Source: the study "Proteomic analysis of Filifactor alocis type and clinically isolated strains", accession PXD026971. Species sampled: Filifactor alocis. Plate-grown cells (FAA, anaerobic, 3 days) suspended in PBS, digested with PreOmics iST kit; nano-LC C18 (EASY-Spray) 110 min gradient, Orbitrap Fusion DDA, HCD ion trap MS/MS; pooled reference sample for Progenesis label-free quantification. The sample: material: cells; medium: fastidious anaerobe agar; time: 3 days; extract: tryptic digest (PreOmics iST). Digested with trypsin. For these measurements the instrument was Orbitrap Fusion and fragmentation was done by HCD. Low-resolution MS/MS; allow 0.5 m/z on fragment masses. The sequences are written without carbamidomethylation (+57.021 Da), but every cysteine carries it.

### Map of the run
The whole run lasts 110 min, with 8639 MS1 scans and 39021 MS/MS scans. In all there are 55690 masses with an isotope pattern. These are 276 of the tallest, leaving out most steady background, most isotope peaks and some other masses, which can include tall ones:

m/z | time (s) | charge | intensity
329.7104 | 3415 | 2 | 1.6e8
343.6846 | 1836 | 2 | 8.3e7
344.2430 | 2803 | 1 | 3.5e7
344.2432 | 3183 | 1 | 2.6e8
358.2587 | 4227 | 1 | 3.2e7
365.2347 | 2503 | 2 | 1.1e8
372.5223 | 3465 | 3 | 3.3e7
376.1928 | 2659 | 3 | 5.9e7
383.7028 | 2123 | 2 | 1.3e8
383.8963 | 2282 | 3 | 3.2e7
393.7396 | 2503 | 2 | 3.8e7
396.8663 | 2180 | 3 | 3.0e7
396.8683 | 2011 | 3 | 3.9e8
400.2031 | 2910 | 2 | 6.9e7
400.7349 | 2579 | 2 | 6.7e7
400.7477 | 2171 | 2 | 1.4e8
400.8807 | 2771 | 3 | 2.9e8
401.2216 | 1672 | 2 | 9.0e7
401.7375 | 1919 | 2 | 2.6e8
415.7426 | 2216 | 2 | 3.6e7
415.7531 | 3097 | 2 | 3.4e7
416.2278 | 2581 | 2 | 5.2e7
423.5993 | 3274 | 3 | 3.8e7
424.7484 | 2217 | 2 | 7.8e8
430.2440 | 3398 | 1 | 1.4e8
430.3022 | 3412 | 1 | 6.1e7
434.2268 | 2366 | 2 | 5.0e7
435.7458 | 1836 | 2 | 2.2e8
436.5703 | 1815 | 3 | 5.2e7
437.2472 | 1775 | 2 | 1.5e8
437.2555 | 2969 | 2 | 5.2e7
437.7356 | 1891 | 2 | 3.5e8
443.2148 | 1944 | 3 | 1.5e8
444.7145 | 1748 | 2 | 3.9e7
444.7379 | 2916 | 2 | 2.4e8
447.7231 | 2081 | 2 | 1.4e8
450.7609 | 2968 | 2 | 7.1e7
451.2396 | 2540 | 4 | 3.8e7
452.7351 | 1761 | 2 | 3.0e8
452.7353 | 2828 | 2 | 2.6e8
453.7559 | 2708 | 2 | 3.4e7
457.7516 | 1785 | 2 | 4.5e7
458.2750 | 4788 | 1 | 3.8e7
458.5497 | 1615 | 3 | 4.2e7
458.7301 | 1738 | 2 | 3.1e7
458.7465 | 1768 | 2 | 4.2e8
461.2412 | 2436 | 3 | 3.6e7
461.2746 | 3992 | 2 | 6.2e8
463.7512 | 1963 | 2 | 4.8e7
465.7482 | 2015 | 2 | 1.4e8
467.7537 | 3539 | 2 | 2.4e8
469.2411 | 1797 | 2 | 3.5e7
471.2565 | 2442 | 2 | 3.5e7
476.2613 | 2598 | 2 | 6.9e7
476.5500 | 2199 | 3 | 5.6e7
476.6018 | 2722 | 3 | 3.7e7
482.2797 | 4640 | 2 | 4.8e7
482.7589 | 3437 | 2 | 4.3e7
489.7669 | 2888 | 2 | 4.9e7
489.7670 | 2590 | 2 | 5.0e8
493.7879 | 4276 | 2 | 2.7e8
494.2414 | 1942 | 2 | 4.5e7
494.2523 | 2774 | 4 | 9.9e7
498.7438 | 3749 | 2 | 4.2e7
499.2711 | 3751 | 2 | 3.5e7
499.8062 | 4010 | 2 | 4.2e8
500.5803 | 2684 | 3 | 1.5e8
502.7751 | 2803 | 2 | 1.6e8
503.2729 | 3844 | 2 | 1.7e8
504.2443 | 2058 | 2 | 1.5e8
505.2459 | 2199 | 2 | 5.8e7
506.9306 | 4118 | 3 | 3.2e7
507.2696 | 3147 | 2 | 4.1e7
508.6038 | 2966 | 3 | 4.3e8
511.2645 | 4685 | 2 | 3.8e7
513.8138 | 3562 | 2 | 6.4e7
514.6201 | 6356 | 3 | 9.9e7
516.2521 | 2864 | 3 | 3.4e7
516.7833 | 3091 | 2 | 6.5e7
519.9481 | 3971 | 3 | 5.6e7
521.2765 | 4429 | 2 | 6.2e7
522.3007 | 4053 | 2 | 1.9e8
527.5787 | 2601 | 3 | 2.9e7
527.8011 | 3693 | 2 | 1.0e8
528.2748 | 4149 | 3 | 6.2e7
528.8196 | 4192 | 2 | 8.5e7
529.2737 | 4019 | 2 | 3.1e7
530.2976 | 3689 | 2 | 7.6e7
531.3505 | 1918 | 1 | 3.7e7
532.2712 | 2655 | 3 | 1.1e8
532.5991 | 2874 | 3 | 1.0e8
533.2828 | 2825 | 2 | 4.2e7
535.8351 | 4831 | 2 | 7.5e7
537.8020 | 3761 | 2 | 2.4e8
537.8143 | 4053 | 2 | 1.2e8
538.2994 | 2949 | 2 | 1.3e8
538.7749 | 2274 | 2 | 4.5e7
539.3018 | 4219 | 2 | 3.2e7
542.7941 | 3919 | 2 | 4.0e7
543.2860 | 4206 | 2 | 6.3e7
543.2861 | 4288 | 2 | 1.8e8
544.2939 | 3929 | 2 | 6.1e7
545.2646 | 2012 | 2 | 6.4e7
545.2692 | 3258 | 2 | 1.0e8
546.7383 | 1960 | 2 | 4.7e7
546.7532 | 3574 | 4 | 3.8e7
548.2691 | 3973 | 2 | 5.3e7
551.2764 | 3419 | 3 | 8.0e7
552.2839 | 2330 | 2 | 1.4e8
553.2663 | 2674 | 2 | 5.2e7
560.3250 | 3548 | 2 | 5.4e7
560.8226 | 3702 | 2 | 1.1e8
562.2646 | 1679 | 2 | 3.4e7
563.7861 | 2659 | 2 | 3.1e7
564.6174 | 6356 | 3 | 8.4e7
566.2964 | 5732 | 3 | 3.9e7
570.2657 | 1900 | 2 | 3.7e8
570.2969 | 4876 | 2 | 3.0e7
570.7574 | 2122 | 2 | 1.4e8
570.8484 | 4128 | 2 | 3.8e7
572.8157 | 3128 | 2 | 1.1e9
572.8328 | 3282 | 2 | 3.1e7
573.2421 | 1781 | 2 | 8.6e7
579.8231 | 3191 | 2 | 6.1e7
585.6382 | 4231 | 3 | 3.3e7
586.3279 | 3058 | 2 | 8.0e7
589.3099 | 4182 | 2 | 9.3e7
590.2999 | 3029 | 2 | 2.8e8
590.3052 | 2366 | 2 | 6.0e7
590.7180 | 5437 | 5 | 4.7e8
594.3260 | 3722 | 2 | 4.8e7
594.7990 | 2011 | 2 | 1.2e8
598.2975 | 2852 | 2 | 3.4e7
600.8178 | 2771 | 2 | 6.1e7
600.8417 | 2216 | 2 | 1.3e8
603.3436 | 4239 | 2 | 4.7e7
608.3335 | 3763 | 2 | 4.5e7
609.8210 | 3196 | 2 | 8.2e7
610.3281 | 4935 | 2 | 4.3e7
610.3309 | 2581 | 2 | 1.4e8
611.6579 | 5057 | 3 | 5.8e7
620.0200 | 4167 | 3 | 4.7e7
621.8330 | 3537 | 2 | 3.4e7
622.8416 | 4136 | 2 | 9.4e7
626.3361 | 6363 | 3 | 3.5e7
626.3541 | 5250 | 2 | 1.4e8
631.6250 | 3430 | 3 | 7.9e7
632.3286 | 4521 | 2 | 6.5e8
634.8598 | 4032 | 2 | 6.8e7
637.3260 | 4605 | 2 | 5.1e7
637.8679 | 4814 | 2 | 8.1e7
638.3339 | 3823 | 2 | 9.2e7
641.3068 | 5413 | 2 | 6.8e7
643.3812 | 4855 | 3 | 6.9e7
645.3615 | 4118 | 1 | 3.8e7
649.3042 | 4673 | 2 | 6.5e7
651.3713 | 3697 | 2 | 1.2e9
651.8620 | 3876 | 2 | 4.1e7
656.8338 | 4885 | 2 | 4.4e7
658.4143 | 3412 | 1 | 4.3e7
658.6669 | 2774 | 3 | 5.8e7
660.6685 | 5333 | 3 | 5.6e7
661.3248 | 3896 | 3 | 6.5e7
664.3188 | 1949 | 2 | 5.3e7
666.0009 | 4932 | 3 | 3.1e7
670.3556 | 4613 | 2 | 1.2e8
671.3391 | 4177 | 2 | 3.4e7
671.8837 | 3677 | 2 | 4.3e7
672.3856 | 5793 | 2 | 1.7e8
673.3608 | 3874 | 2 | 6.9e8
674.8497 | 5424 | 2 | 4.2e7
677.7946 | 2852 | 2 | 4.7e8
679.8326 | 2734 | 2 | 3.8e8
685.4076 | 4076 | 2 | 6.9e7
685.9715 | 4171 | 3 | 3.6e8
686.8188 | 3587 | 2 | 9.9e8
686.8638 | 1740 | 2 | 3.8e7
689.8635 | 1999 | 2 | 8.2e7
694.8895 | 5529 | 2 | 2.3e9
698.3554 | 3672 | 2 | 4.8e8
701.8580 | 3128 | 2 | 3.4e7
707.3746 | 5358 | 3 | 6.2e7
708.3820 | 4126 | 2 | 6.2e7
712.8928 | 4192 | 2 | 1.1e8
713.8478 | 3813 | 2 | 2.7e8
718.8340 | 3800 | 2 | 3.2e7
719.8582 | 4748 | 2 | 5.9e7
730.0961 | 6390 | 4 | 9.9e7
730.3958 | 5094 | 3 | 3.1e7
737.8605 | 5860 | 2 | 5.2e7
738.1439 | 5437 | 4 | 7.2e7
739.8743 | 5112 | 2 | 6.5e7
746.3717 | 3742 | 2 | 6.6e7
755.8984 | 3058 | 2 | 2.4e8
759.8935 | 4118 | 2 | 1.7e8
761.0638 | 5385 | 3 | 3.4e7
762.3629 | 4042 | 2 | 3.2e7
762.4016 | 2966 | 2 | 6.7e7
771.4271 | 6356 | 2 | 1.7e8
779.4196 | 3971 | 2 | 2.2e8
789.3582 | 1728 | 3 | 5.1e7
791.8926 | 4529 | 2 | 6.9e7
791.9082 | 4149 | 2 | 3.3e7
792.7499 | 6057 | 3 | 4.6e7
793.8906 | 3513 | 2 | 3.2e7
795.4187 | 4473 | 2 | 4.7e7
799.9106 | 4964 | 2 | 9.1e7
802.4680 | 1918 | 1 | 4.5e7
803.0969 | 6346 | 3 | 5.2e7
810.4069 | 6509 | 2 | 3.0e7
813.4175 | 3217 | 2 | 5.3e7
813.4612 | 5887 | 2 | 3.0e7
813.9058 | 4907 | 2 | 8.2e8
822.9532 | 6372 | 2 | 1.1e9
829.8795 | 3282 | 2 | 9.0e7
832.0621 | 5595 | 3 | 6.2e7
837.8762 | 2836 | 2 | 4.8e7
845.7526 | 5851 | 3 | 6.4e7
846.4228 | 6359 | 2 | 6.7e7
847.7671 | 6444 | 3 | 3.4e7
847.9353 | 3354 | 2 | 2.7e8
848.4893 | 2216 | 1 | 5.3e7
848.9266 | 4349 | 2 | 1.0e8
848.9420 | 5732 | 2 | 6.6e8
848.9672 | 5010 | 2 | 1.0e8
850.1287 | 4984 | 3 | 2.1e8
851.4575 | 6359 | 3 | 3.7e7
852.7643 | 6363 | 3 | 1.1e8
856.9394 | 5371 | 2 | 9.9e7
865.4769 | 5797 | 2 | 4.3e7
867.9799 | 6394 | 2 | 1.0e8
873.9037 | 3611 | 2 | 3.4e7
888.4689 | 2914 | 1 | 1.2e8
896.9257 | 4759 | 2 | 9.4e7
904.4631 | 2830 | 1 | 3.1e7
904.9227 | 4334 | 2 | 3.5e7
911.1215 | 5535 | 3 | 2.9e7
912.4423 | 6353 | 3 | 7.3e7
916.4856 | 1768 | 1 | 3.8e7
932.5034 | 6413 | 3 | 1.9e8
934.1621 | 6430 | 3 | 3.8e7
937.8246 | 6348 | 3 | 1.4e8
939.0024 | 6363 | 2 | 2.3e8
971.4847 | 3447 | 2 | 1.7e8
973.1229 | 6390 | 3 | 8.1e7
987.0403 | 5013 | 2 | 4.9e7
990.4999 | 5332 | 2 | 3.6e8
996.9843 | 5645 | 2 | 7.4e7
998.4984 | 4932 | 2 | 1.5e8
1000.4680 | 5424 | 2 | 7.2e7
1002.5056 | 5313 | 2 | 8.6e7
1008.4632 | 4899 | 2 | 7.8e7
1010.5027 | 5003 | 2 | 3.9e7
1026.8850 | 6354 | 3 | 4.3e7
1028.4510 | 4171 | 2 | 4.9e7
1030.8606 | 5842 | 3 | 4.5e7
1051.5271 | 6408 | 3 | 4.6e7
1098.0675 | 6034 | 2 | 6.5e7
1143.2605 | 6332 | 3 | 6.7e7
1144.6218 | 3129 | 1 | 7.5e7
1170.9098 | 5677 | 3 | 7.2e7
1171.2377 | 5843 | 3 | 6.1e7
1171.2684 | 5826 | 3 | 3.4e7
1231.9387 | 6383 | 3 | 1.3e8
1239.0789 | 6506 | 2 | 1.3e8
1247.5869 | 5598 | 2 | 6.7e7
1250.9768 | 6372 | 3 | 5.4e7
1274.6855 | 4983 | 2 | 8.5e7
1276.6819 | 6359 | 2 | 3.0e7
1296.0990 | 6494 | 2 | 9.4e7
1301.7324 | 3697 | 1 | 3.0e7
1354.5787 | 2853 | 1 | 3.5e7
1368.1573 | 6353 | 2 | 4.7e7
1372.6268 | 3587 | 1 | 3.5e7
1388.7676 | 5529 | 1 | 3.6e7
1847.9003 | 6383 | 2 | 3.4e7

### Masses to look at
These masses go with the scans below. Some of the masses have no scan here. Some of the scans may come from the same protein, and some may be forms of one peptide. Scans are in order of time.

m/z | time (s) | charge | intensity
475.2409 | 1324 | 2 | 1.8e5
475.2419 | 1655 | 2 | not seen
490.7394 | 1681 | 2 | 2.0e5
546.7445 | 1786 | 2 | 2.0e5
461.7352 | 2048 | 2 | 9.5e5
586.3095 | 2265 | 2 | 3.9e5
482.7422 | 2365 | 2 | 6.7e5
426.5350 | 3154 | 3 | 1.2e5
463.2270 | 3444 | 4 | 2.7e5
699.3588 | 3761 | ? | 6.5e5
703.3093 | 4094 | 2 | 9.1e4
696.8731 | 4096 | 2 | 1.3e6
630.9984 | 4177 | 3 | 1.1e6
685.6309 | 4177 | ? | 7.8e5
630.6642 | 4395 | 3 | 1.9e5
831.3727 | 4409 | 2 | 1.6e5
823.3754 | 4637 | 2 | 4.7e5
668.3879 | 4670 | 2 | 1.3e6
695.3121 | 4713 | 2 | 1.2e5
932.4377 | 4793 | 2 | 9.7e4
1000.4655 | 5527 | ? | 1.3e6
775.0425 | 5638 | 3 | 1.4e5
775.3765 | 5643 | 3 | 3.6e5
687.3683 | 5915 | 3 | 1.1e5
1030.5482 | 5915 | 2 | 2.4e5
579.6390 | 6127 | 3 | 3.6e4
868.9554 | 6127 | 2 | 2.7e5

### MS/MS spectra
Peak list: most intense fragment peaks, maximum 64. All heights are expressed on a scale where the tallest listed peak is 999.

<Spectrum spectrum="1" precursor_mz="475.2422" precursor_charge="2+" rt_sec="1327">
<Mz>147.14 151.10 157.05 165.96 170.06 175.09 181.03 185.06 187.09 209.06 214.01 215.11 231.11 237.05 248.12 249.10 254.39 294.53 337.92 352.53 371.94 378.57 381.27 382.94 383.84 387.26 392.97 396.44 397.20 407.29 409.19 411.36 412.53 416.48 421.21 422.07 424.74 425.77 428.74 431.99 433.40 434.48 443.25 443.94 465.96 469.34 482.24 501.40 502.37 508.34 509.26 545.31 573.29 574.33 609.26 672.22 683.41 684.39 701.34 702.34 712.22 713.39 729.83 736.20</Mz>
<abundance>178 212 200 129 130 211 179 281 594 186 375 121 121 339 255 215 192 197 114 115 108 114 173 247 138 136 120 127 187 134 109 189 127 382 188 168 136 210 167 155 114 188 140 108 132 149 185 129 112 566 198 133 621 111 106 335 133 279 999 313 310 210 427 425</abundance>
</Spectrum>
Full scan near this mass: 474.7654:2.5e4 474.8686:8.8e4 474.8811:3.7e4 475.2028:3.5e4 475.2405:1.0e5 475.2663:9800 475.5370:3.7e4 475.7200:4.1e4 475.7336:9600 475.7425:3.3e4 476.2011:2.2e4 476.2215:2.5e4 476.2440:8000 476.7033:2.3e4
Top candidate: TM[Oxidation]QGEVIR
Probability correct: 0.90
Identified fragments:
  175.09 y1
  387.26 y3
  573.29 y5
  701.34 y6
  157.05 y1-H2O
  231.11 b2-H2O
  574.33 y5 13C
  702.34 y6 13C

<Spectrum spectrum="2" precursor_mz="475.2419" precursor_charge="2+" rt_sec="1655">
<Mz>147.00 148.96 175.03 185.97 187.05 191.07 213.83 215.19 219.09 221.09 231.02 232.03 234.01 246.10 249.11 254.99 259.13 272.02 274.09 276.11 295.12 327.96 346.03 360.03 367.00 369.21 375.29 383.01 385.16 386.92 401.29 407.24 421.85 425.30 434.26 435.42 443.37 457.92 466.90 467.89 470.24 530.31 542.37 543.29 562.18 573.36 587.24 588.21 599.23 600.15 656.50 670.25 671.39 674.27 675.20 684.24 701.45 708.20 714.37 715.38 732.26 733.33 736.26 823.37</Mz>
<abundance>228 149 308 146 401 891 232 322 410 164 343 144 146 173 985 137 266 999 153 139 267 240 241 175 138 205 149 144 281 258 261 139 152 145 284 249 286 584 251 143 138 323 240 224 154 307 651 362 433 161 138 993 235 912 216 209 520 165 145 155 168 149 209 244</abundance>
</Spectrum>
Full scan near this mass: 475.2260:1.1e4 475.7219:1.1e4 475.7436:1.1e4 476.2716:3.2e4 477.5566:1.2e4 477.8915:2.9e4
Same precursor as scan 1, but 5 min later. Recurring here: that scan's y1, y5 and y6.
Top candidate: TM[Oxidation]QGEVIR
Probability correct: 0.55
Identified fragments:
  175.03 y1
  573.36 y5
  701.45 y6
  249.11 b2
  434.26 b4
  369.21 y3-H2O
  231.02 b2-H2O
  360.03 b3-NH3
  221.09 a2

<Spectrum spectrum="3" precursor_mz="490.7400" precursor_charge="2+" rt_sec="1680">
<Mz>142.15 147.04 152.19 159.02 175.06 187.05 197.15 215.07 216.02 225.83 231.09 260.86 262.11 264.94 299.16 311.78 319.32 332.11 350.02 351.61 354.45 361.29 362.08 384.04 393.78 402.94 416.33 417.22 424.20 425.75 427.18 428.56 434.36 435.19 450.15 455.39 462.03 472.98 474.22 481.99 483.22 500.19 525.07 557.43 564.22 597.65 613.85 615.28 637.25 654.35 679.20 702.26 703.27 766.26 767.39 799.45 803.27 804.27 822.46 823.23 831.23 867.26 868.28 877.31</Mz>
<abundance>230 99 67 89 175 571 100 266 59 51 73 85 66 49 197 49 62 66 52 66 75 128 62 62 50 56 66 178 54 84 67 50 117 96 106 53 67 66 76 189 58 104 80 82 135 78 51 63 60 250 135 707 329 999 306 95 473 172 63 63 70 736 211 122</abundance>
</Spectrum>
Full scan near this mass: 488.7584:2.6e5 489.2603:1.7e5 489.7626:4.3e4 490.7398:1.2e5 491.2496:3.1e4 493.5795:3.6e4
Top candidate: ITSDM[Oxidation]IER
Probability correct: 0.99
Identified fragments:
  175.06 y1
  417.22 y3
  679.20 y5
  766.26 y6
  867.26 y7
  434.36 y7++
  215.07 b2
  197.15 b2-H2O
  187.05 a2
  564.22 y4 or b5
  481.99 p-H2O++
  767.39 y6 13C
  868.28 y7 13C

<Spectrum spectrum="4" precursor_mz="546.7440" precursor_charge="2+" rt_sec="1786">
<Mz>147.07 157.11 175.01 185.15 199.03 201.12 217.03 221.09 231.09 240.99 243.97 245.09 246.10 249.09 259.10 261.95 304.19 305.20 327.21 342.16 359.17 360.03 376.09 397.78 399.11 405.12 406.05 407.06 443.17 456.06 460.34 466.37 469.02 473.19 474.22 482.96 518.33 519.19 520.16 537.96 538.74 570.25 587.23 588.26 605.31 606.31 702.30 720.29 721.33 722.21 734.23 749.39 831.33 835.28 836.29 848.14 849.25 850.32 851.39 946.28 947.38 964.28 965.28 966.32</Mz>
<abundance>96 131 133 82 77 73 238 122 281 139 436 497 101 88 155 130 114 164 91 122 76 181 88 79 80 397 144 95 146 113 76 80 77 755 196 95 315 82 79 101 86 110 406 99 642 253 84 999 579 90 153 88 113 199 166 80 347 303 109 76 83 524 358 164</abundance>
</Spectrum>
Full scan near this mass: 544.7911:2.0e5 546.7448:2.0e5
Top candidate: GADEDSLTER
Probability correct: 0.99
Identified fragments:
  175.01 y1
  304.19 y2
  405.12 y3
  605.31 y5
  720.29 y6
  849.25 y7
  964.28 y8
  243.97 b3
  157.11 y1-H2O
  702.30 y6-H2O
  831.33 y7-H2O
  946.28 y8-H2O
  518.33 y4 or y9++
  537.96 p-H2O++
  406.05 y3 13C
  606.31 y5 13C
  721.33 y6 13C
  965.28 y8 13C

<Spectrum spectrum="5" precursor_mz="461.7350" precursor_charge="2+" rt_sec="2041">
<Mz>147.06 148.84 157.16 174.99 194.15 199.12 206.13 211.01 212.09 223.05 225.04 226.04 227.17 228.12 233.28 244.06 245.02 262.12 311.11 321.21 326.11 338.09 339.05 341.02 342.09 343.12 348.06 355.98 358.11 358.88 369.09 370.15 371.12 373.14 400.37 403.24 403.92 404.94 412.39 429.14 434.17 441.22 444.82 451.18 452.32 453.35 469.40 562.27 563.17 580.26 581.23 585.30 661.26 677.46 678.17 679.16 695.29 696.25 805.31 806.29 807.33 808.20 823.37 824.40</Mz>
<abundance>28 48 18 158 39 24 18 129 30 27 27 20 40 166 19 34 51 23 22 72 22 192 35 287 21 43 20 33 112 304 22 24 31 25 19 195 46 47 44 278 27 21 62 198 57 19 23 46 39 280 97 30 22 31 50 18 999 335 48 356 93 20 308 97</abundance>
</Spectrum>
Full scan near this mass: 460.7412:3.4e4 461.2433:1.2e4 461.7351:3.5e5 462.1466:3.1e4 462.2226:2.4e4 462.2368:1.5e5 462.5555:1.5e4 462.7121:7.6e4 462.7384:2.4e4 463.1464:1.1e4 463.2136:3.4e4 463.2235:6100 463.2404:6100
Top candidate: VQDELYR
Probability correct: 0.99
Identified fragments:
  174.99 y1
  338.09 y2
  451.18 y3
  580.26 y4
  695.29 y5
  823.37 y6
  228.12 b2
  343.12 b3
  585.30 b5
  321.21 y2-NH3
  434.17 y3-NH3
  562.27 y4-H2O
  805.31 y6-H2O
  806.29 y6-NH3
  403.24 y6-H2O++
  211.01 b2-NH3
  326.11 b3-NH3
  452.32 y3 13C
  581.23 y4 13C
  696.25 y5 13C
  807.33 y6-NH3 13C
  824.40 y6 13C

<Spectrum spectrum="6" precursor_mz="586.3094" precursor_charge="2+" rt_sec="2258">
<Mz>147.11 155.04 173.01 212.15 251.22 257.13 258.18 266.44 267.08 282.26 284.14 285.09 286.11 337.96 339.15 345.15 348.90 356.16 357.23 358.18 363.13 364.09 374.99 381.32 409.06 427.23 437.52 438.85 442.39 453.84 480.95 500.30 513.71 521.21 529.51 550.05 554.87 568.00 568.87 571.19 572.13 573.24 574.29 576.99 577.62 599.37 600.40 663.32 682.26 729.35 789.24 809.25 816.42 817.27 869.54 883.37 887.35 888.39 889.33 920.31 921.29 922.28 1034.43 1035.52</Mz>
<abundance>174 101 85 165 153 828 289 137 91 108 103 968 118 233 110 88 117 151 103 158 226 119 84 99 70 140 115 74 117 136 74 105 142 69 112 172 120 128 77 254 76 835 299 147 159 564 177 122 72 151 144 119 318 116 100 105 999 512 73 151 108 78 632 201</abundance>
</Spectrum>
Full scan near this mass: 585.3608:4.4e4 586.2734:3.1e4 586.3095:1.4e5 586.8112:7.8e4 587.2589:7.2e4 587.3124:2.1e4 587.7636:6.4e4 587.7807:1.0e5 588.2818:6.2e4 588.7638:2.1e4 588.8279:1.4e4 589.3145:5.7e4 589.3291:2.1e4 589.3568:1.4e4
Top candidate: HFASGVPLSEK
Probability correct: 0.99
Identified fragments:
  147.11 y1
  363.13 y3
  573.24 y5
  729.35 y7
  816.42 y8
  887.35 y9
  1034.43 y10
  285.09 b2
  356.16 b3
  500.30 b5
  599.37 b6
  809.25 b8
  345.15 y3-H2O
  267.08 b2-H2O
  257.13 a2
  574.29 y5 13C
  600.40 b6 13C
  817.27 y8 13C
  888.39 y9 13C
  1035.52 y10 13C

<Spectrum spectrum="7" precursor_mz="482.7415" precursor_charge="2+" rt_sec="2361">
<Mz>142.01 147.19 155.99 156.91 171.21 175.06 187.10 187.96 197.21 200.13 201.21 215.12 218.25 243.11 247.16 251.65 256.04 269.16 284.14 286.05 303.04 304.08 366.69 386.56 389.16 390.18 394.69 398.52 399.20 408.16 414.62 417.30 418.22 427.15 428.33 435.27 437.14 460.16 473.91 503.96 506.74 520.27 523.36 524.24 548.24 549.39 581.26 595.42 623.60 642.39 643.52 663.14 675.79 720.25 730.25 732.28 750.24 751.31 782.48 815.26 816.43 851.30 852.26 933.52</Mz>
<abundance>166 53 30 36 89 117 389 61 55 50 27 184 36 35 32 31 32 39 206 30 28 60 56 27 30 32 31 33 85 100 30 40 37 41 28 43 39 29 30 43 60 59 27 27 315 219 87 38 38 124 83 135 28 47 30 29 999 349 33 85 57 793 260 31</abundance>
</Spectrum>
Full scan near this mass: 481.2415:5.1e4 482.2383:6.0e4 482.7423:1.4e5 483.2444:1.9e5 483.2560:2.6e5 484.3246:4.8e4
Relative to scan 3, the neutral mass is about 16.00 Da lighter. Recurring here: scan 3's b2 and y1. Moved by the same mass: scan 3's y5 to 663.14, y6 to 750.24, y7 to 851.30.
Top candidate: ITSDMIER
Probability correct: 0.99
Identified fragments:
  175.06 y1
  304.08 y2
  548.24 y4
  663.14 y5
  750.24 y6
  851.30 y7
  215.12 b2
  286.05 y2-H2O
  732.28 y6-H2O
  284.14 b3-H2O
  187.10 a2
  389.16 a4
  399.20 y3-H2O or b4-H2O
  751.31 y6 13C
  852.26 y7 13C

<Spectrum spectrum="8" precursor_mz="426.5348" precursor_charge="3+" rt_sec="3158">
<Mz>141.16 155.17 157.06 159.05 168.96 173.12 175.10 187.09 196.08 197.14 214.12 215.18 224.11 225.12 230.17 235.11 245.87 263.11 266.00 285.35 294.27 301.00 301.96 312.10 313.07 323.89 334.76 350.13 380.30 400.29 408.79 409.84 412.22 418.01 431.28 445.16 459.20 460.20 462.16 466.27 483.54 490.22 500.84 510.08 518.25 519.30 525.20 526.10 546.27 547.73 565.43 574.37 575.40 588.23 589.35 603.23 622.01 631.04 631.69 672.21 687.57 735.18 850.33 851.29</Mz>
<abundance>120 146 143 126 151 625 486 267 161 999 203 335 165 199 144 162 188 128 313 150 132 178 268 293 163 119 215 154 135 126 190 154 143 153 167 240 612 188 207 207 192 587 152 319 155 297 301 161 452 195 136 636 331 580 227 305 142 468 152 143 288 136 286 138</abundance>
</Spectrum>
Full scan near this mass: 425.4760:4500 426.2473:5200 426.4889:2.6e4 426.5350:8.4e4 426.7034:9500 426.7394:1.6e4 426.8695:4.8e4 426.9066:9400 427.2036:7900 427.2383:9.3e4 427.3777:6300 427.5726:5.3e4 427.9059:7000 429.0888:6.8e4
Top candidate: QIGEDFEFHR
Probability correct: 0.99
Identified fragments:
  175.10 y1
  312.10 y2
  459.20 y3
  588.23 y4
  850.33 y6
  490.22 y7++
  224.11 b2-H2O
  225.12 b2-NH3
  525.20 b5-H2O
  672.21 b6-H2O
  214.12 a2
  157.06 y1-H2O or y2++
  460.20 y3 13C
  589.35 y4 13C
  851.29 y6 13C

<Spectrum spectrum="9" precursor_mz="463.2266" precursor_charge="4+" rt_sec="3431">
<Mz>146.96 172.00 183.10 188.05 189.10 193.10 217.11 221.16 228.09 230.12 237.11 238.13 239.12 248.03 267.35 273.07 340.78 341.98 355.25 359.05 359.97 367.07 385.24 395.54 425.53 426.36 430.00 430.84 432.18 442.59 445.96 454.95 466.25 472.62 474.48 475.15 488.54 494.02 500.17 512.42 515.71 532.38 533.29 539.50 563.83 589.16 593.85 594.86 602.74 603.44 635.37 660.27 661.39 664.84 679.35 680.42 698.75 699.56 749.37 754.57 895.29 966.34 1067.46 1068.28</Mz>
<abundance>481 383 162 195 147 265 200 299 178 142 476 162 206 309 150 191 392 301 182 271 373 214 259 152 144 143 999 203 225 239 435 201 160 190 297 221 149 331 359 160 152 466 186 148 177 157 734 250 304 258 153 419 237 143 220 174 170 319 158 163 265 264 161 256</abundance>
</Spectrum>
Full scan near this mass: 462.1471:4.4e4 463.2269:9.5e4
Top candidate: YGNTPLHTASEFFHTK
Probability correct: 0.99
Identified fragments:
  146.96 y1
  248.03 y2
  385.24 y3
  679.35 y5
  895.29 y7
  966.34 y8
  1067.46 y9
  602.74 y10++
  442.59 b8++
  660.27 b12++
  367.07 y3-H2O
  749.37 y13-H2O++
  193.10 y3++ or a2

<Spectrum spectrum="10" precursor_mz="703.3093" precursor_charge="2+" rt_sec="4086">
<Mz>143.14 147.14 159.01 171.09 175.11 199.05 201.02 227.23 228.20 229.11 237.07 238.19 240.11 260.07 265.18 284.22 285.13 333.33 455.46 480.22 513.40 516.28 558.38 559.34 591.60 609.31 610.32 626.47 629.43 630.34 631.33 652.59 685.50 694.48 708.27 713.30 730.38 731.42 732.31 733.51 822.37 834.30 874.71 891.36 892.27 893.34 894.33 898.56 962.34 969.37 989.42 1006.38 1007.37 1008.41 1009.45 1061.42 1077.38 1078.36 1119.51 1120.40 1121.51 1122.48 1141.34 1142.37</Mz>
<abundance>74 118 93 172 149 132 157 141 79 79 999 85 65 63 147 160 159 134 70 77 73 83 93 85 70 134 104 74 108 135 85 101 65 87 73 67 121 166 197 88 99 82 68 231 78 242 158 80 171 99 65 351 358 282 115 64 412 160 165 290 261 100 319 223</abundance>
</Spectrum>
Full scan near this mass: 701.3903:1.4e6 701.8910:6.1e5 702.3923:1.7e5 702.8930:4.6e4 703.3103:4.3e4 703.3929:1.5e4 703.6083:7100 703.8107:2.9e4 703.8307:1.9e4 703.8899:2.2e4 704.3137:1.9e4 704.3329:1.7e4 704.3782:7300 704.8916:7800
Top candidate: TYGDM[Oxidation]NVEFWK
Probability correct: 0.99
Identified fragments:
  147.14 y1
  333.33 y2
  480.22 y3
  609.31 y4
  708.27 y5
  822.37 y6
  969.37 y7
  1141.34 y9
  265.18 b2
  237.07 a2
  694.48 p-H2O++
  159.01 imm. W
  1142.37 y9 13C

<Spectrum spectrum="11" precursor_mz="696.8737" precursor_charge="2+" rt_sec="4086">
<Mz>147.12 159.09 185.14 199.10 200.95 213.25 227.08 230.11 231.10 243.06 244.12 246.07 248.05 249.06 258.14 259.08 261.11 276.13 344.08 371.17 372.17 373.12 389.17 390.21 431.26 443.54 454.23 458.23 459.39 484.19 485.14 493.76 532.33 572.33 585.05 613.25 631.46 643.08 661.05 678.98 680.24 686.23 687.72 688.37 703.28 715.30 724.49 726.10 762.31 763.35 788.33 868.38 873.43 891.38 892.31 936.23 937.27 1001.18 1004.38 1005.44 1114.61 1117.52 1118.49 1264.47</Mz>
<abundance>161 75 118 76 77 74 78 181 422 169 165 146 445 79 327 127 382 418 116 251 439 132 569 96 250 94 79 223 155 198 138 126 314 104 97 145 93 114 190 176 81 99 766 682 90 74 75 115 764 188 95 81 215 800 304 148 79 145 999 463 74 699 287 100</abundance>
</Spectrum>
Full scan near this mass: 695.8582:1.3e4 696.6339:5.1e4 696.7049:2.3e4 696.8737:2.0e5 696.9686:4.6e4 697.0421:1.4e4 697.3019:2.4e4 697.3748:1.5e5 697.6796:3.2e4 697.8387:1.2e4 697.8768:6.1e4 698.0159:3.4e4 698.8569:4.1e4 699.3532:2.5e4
Top candidate: QFLLETETGLNK
Probability correct: 0.99
Identified fragments:
  147.12 y1
  261.11 y2
  431.26 y4
  532.33 y5
  762.31 y7
  891.38 y8
  1004.38 y9
  1117.52 y10
  276.13 b2
  389.17 b3
  243.06 y2-H2O
  873.43 y8-H2O
  493.76 y9-H2O++
  258.14 b2-H2O
  371.17 b3-H2O
  372.17 b3-NH3
  484.19 b4-H2O
  613.25 b5-H2O
  715.30 b6-NH3
  1114.61 b10-H2O
  248.05 a2
  687.72 p-H2O++
  373.12 b3-NH3 13C
  390.21 b3 13C
  763.35 y7 13C
  892.31 y8 13C
  1005.44 y9 13C
  1118.49 y10 13C

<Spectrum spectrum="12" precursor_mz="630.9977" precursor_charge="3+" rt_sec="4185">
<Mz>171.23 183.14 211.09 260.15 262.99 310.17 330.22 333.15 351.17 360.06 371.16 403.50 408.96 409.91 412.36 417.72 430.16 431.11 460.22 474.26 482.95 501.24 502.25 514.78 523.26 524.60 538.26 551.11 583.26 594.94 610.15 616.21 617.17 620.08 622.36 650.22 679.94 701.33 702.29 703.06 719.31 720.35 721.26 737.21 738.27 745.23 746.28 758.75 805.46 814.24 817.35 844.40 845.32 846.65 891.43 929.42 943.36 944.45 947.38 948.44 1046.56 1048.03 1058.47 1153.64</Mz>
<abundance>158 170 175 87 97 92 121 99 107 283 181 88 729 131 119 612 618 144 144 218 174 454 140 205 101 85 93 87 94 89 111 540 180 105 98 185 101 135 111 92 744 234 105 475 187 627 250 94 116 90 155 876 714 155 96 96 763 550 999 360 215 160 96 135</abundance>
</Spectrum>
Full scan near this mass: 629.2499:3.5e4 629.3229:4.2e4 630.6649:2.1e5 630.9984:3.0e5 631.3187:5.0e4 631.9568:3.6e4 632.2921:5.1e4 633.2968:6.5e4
Top candidate: QIHDGVSPIVVEDAPWK picked at isotope +1
Probability correct: 0.99
Identified fragments:
  333.15 y2
  430.16 y3
  501.24 y4
  616.21 y5
  745.23 y6
  844.40 y7
  943.36 y8
  1153.64 y10
  551.11 b5
  650.22 b6
  737.21 b7
  417.72 b8++
  947.38 b9
  474.26 b9++
  1046.56 b10
  719.31 b7-H2O
  929.42 b9-H2O
  514.78 b10-H2O++
  351.17 a3
  431.11 y3 13C
  502.25 y4 13C
  617.17 y5 13C
  720.35 b7-H2O 13C
  738.27 b7 13C
  746.28 y6 13C
  944.45 y8 13C
  948.44 b9 13C

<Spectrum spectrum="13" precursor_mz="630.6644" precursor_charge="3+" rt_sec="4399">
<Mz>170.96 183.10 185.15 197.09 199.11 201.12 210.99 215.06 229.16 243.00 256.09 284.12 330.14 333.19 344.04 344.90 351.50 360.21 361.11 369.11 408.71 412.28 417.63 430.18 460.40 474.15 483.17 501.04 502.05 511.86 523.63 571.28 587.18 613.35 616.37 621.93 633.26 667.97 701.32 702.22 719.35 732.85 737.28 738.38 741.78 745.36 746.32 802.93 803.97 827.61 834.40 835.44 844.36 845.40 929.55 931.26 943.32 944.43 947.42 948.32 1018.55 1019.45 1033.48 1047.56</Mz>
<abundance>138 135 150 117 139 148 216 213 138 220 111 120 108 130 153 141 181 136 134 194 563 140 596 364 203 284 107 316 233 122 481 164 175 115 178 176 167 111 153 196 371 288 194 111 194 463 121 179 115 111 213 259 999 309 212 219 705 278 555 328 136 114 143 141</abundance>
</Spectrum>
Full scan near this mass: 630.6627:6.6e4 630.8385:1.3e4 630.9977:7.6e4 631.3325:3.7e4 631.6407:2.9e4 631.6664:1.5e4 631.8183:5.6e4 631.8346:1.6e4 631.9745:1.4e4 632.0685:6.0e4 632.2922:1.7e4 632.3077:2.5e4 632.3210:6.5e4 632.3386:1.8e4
Top candidate: QIHDGVSPIVVEDAPWK
Probability correct: 0.99
Identified fragments:
  333.19 y2
  430.18 y3
  501.04 y4
  616.37 y5
  745.36 y6
  844.36 y7
  943.32 y8
  737.28 b7
  369.11 b7++
  834.40 b8
  417.63 b8++
  947.42 b9
  474.15 b9++
  523.63 b10++
  483.17 y4-H2O
  633.26 b6-NH3
  719.35 b7-H2O
  408.71 b8-H2O++
  738.38 b7 13C
  746.32 y6 13C
  845.40 y7 13C
  944.43 y8 13C
  948.32 b9 13C

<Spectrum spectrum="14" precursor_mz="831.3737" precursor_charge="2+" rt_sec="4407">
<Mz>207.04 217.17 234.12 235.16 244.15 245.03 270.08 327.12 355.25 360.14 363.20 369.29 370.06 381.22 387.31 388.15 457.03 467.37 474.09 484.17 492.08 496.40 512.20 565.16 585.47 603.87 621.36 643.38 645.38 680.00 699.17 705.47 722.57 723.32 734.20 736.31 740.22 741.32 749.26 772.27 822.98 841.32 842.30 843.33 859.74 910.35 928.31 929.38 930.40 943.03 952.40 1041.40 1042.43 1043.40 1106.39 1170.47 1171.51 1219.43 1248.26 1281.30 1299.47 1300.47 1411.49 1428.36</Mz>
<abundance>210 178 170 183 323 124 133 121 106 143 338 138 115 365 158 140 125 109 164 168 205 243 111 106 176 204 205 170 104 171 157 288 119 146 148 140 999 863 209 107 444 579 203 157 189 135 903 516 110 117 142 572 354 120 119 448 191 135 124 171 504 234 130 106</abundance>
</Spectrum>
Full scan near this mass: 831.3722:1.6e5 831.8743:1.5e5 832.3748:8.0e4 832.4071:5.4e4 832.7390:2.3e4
Top candidate: M[Oxidation]SQEELSTPFDFSK
Probability correct: 0.99
Identified fragments:
  234.12 y2
  381.22 y3
  496.40 y4
  643.38 y5
  740.22 y6
  841.32 y7
  928.31 y8
  1041.40 y9
  1170.47 y10
  1299.47 y11
  235.16 b2
  363.20 b3
  492.08 b4
  621.36 b5
  734.20 b6
  1281.30 b11
  1428.36 b12
  723.32 y6-NH3
  910.35 y8-H2O
  474.09 b4-H2O
  1411.49 b12-NH3
  207.04 a2
  217.17 b2-H2O or y2-NH3
  842.30 y7 13C
  929.38 y8 13C
  1042.43 y9 13C
  1171.51 y10 13C
  1300.47 y11 13C

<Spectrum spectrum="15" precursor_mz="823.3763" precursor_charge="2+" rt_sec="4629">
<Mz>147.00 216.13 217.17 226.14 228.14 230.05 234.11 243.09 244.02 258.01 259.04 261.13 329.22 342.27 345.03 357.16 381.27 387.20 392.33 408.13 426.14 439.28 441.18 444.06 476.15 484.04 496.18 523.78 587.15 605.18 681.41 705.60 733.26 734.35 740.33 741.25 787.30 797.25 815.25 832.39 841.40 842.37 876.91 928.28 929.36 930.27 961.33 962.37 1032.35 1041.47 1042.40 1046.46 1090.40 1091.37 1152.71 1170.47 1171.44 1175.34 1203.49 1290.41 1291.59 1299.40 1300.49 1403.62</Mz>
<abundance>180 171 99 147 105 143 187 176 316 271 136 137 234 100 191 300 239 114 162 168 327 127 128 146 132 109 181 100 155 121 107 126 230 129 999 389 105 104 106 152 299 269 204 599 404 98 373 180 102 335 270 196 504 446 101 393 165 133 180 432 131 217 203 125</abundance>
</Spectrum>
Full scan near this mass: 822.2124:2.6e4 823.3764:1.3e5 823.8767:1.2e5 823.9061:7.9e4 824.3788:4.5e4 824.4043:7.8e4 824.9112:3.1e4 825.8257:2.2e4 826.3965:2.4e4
Compared with scan 14, the neutral mass is about 15.99 Da lighter. Shared peaks include scan 14's y2, y3, y4, y6, y7, y8, y9 and y10. Shifted by that mass: that scan's b4 to 476.15, b5 to 605.18.
Top candidate: MSQEELSTPFDFSK
Probability correct: 0.99
Identified fragments:
  147.00 y1
  234.11 y2
  381.27 y3
  496.18 y4
  740.33 y6
  841.40 y7
  928.28 y8
  1041.47 y9
  1170.47 y10
  476.15 b4
  605.18 b5
  216.13 y2-H2O
  587.15 b5-H2O
  787.30 b7-H2O
  741.25 y6 13C
  929.36 y8 13C
  1042.40 y9 13C
  1171.44 y10 13C

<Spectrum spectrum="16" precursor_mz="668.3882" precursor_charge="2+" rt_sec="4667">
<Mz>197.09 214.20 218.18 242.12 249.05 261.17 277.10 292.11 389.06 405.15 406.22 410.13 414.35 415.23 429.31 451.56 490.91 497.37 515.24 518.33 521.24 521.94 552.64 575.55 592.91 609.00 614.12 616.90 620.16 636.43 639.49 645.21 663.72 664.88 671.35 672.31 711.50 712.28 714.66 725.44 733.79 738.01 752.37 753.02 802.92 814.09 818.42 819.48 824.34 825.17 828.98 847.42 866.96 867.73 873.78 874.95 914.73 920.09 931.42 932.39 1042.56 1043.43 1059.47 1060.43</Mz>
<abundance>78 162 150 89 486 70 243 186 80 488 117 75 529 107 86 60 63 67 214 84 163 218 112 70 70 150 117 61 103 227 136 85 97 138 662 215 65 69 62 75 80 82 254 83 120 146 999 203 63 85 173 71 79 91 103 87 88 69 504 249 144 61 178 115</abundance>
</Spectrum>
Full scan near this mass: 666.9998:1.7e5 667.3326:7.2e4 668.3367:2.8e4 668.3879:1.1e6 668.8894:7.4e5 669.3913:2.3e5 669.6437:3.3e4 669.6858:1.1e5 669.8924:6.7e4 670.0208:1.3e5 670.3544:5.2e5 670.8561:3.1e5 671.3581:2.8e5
Top candidate: LYQLFGVTPVAK
Probability correct: 0.99
Identified fragments:
  218.18 y2
  414.35 y4
  515.24 y5
  614.12 y6
  671.35 y7
  818.42 y8
  931.42 y9
  1059.47 y10
  277.10 b2
  405.15 b3
  518.33 b4
  497.37 y5-H2O
  1042.56 y10-NH3
  249.05 a2
  406.22 b3 13C
  415.23 y4 13C
  672.31 y7 13C
  819.48 y8 13C
  932.39 y9 13C
  1043.43 y10-NH3 13C
  1060.43 y10 13C

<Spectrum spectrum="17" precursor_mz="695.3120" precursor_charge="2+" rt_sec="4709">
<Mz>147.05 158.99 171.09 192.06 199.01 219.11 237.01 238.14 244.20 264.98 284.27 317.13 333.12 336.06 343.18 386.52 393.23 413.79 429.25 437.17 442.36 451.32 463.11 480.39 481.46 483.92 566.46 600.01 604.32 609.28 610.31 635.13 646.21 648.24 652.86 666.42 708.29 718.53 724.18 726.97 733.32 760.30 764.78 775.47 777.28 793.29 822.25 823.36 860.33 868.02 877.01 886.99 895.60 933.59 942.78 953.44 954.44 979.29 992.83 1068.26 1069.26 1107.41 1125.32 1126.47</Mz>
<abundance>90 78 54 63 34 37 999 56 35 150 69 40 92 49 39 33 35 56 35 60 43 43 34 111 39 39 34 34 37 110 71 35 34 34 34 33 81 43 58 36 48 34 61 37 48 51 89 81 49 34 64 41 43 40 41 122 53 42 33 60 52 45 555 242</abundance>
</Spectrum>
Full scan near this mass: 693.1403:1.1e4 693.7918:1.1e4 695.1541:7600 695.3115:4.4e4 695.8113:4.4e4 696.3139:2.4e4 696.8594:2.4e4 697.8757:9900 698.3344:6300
Compared with scan 10, the neutral mass is about 15.99 Da lighter. Shared peaks include that scan's b2, y1, y2, y3, y4, y5 and y6. Shifted by that mass: that scan's y7 to 953.44, y9 to 1125.32.
Top candidate: TYGDMNVEFWK
Probability correct: 0.99
Identified fragments:
  147.05 y1
  333.12 y2
  480.39 y3
  609.28 y4
  708.29 y5
  822.25 y6
  953.44 y7
  1125.32 y9
  264.98 b2
  437.17 b4
  463.11 y3-NH3
  1107.41 y9-H2O
  237.01 a2
  158.99 imm. W
  481.46 y3 13C
  954.44 y7 13C
  1126.47 y9 13C

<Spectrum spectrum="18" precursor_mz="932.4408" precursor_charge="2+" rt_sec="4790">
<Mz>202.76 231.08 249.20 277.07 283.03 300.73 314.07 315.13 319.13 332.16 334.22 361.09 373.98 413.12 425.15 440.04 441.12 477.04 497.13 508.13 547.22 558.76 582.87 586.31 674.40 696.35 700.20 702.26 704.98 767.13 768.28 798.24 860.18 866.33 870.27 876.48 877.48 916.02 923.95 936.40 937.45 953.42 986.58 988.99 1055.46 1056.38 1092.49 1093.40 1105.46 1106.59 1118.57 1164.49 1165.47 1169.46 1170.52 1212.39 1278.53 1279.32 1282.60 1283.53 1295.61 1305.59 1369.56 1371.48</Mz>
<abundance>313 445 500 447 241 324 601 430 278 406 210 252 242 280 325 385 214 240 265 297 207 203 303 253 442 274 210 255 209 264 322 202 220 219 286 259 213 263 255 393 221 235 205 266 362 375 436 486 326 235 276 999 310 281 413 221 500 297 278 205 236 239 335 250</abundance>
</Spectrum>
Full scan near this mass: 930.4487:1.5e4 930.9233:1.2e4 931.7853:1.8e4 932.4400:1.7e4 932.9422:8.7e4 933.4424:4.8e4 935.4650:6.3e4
Top candidate: no reliable match

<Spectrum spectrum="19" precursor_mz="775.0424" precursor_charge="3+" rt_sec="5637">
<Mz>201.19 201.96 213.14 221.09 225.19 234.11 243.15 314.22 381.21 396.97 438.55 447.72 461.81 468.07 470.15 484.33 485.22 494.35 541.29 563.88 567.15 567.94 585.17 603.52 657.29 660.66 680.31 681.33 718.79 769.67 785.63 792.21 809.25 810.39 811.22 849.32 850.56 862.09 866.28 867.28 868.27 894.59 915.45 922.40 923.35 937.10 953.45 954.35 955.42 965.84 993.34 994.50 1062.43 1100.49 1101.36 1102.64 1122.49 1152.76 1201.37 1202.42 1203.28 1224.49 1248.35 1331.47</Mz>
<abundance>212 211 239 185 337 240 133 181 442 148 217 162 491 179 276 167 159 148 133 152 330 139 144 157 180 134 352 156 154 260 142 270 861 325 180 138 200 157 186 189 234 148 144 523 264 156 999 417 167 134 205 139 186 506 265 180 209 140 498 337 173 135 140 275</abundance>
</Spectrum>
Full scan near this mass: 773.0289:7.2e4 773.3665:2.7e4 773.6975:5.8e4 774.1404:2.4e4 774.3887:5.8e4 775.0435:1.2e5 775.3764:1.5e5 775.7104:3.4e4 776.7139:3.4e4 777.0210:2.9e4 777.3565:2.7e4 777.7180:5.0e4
Top candidate: SHNEVLELAETFSNEELFSK
Probability correct: 0.99
Identified fragments:
  234.11 y2
  381.21 y3
  494.35 y4
  866.28 y7
  953.45 y8
  1100.49 y9
  1201.37 y10
  225.19 b2
  468.07 b4
  567.15 b5
  680.31 b6
  809.25 b7
  922.40 b8
  461.81 b8++
  1122.49 b10
  915.45 b16++
  993.34 b9 or y17++
  681.33 b6 13C
  810.39 b7 13C
  923.35 b8 13C
  954.35 y8 13C
  1101.36 y9 13C
  1202.42 y10 13C

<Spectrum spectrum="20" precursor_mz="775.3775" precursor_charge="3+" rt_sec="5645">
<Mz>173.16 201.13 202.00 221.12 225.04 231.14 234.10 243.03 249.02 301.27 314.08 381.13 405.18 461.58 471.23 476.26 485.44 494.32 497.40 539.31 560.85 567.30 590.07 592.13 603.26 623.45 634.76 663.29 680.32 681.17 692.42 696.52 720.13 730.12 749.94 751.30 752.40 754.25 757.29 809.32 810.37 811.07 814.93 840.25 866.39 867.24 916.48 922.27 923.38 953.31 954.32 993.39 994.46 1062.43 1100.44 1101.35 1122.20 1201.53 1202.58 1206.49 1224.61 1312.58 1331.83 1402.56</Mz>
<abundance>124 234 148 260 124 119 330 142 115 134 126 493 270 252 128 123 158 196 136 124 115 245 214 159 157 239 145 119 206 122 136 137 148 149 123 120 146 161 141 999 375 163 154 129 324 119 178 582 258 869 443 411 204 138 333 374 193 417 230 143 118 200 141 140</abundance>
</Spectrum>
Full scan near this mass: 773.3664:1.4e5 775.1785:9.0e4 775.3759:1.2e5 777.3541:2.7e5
Top candidate: SHNEVLELAETFSNEELFSK picked at isotope +1
Probability correct: 0.99
Identified fragments:
  234.10 y2
  381.13 y3
  494.32 y4
  623.45 y5
  752.40 y6
  866.39 y7
  953.31 y8
  1100.44 y9
  1201.53 y10
  225.04 b2
  567.30 b5
  680.32 b6
  809.32 b7
  405.18 b7++
  922.27 b8
  497.40 b9++
  476.26 y4-H2O
  1312.58 y11-H2O
  692.42 y12-H2O++
  663.29 b6-NH3
  603.26 b11-H2O++
  993.39 b9 or y17++
  810.37 b7 13C
  867.24 y7 13C
  923.38 b8 13C
  954.32 y8 13C
  1202.58 y10 13C

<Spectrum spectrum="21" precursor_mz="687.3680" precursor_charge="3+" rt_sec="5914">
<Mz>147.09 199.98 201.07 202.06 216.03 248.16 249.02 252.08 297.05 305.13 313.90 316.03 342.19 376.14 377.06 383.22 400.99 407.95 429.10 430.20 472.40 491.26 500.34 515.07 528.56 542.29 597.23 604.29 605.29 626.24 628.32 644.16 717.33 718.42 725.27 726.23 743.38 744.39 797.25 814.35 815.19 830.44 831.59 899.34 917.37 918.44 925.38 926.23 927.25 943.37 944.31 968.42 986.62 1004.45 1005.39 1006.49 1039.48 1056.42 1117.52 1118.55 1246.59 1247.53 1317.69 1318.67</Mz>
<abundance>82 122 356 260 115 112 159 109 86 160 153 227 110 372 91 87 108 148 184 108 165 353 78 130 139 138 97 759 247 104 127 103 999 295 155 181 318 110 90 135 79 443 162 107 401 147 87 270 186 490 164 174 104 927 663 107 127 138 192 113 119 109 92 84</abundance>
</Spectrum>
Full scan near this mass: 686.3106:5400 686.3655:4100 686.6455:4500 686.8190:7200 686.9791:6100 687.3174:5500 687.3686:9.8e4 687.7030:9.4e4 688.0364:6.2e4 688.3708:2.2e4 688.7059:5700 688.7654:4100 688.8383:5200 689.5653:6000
Top candidate: NSNISQVAEISSILLDAGTK
Probability correct: 0.99
Identified fragments:
  147.09 y1
  248.16 y2
  305.13 y3
  376.14 y4
  491.26 y5
  604.29 y6
  717.33 y7
  830.44 y8
  917.37 y9
  1004.45 y10
  1117.52 y11
  1246.59 y12
  1317.69 y13
  316.03 b3
  429.10 b4
  644.16 b6
  743.38 b7
  814.35 b8
  943.37 b9
  1056.42 b10
  528.56 b10++
  626.24 b6-H2O
  725.27 b7-H2O
  726.23 b7-NH3
  925.38 b9-H2O
  1039.48 b10-NH3
  377.06 y4 13C
  605.29 y6 13C
  718.42 y7 13C
  744.39 b7 13C
  815.19 b8 13C
  831.59 y8 13C
  918.44 y9 13C
  944.31 b9 13C
  1005.39 y10 13C
  1118.55 y11 13C
  1247.53 y12 13C
  1318.67 y13 13C

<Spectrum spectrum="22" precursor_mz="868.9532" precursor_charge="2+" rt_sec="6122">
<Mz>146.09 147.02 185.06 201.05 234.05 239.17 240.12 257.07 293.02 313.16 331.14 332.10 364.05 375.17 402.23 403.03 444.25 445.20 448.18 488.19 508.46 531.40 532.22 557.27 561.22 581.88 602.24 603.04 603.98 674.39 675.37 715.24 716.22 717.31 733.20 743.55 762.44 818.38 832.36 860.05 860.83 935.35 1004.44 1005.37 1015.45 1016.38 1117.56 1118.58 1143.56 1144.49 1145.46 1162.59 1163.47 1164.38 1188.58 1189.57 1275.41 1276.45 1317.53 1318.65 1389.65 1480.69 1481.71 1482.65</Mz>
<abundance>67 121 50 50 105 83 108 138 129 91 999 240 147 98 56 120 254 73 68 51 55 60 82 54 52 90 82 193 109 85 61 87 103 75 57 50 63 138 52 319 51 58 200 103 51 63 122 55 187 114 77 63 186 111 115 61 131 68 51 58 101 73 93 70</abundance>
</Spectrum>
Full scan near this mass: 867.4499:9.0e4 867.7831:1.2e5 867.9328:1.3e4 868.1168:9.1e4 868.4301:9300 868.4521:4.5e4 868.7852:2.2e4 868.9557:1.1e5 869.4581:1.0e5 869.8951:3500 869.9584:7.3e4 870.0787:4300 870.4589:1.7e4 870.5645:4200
Top candidate: QQYEALWNFLIPSK
Probability correct: 0.99
Identified fragments:
  147.02 y1
  234.05 y2
  331.14 y3
  444.25 y4
  557.27 y5
  818.38 y7
  1004.44 y8
  1117.56 y9
  1188.58 y10
  1317.53 y11
  1480.69 y12
  257.07 b2
  733.20 b6
  313.16 y3-H2O
  239.17 b2-H2O
  240.12 b2-NH3
  402.23 b3-H2O
  403.03 b3-NH3
  532.22 b4-NH3
  602.24 b5-H2O
  603.04 b5-NH3
  715.24 b6-H2O
  716.22 b6-NH3
  1015.45 b8-H2O
  1016.38 b8-NH3
  1162.59 b9-H2O
  1163.47 b9-NH3
  1389.65 b11-NH3
  860.05 p-H2O++
  445.20 y4 13C
  1005.37 y8 13C
  1118.58 y9 13C
  1164.38 b9-NH3 13C
  1189.57 y10 13C

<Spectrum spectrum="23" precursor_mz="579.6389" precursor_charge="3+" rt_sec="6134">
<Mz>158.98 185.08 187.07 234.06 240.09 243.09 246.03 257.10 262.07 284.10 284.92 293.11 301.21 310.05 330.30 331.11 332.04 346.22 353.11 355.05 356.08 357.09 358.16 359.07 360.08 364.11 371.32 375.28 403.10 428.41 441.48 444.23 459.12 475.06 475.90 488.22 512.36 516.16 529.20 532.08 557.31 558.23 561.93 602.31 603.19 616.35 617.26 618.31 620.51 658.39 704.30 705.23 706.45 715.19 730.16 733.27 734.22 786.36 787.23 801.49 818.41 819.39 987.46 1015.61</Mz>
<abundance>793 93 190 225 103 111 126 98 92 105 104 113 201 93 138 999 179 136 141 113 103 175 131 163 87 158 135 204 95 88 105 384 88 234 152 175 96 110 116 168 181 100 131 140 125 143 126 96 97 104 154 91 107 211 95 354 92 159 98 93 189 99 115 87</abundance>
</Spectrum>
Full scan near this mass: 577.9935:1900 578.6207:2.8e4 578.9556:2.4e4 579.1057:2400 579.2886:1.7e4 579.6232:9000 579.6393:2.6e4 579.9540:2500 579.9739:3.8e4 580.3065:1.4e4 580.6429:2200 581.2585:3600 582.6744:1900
Same neutral mass as scan 22, at another charge and at about the same time. Recurring here: that scan's b2, b6, y2, y3, y4, y5 and y7.
Top candidate: QQYEALWNFLIPSK
Probability correct: 0.99
Identified fragments:
  234.06 y2
  331.11 y3
  444.23 y4
  557.31 y5
  818.41 y7
  257.10 b2
  733.27 b6
  403.10 b3-NH3
  704.30 y6 or b11++
  158.98 imm. W
  734.22 b6 13C
  819.39 y7 13C

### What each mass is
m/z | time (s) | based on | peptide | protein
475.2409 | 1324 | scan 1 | TM[Oxidation]QGEVIR | Ankyrin repeat protein (D6GPV2)
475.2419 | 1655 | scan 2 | TM[Oxidation]QGEVIR (uncertain) | Ankyrin repeat protein (D6GPV2), if the peptide is right
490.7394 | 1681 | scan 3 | ITSDM[Oxidation]IER | Ankyrin repeat protein (D6GPV2)
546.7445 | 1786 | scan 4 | GADEDSLTER | Ankyrin repeat protein (D6GPV2)
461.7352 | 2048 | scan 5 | VQDELYR | Ankyrin repeat protein (D6GPV2)
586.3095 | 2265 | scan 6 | HFASGVPLSEK | Ankyrin repeat protein (D6GPV2)
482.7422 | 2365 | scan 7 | ITSDMIER | Ankyrin repeat protein (D6GPV2)
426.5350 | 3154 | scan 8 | QIGEDFEFHR | Ankyrin repeat protein (D6GPV2)
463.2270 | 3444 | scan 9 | YGNTPLHTASEFFHTK | Ankyrin repeat protein (D6GPV2)
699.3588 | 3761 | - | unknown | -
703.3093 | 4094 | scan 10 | TYGDM[Oxidation]NVEFWK | Cytosolic protein (D6GTT5)
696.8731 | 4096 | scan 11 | QFLLETETGLNK | Ankyrin repeat protein (D6GPV2)
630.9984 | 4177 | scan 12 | QIHDGVSPIVVEDAPWK picked at isotope +1 | Ankyrin repeat protein (D6GPV2)
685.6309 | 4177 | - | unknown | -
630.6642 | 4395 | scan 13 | QIHDGVSPIVVEDAPWK | Ankyrin repeat protein (D6GPV2)
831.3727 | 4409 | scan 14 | M[Oxidation]SQEELSTPFDFSK | Cytosolic protein (D6GTT5)
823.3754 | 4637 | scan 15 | MSQEELSTPFDFSK | Cytosolic protein (D6GTT5)
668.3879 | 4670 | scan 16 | LYQLFGVTPVAK | Ankyrin repeat protein (D6GPV2)
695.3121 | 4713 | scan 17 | TYGDMNVEFWK | Cytosolic protein (D6GTT5)
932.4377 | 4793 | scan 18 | unknown | -
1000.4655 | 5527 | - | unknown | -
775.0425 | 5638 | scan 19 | SHNEVLELAETFSNEELFSK | Cytosolic protein (D6GTT5)
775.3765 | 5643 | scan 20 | SHNEVLELAETFSNEELFSK picked at isotope +1 | Cytosolic protein (D6GTT5)
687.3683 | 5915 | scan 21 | NSNISQVAEISSILLDAGTK | Ankyrin repeat protein (D6GPV2)
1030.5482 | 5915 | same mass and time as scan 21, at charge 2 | NSNISQVAEISSILLDAGTK | Ankyrin repeat protein (D6GPV2)
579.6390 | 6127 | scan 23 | QQYEALWNFLIPSK | Ankyrin repeat protein (D6GPV2)
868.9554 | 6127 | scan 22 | QQYEALWNFLIPSK | Ankyrin repeat protein (D6GPV2)

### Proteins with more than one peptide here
- Scans 1, 3, 4, 5, 6, 7, 8, 9, 11, 12, 13, 16, 21, 22 and 23: 12 peptides of Ankyrin repeat protein (HMPREF0389_00725, D6GPV2). These scans cover residues 105-120, 152-179, 182-191, 197-220, 222-252, 257-264, 269-275, 295-305 and 321-330 of its 355 residues. Scan 2 may belong here too.
- Scans 10, 14, 15, 17, 19 and 20: 3 peptides of Cytosolic protein (HMPREF0389_01524, D6GTT5). These scans cover residues 29-42, 95-105 and 122-141 of its 180 residues.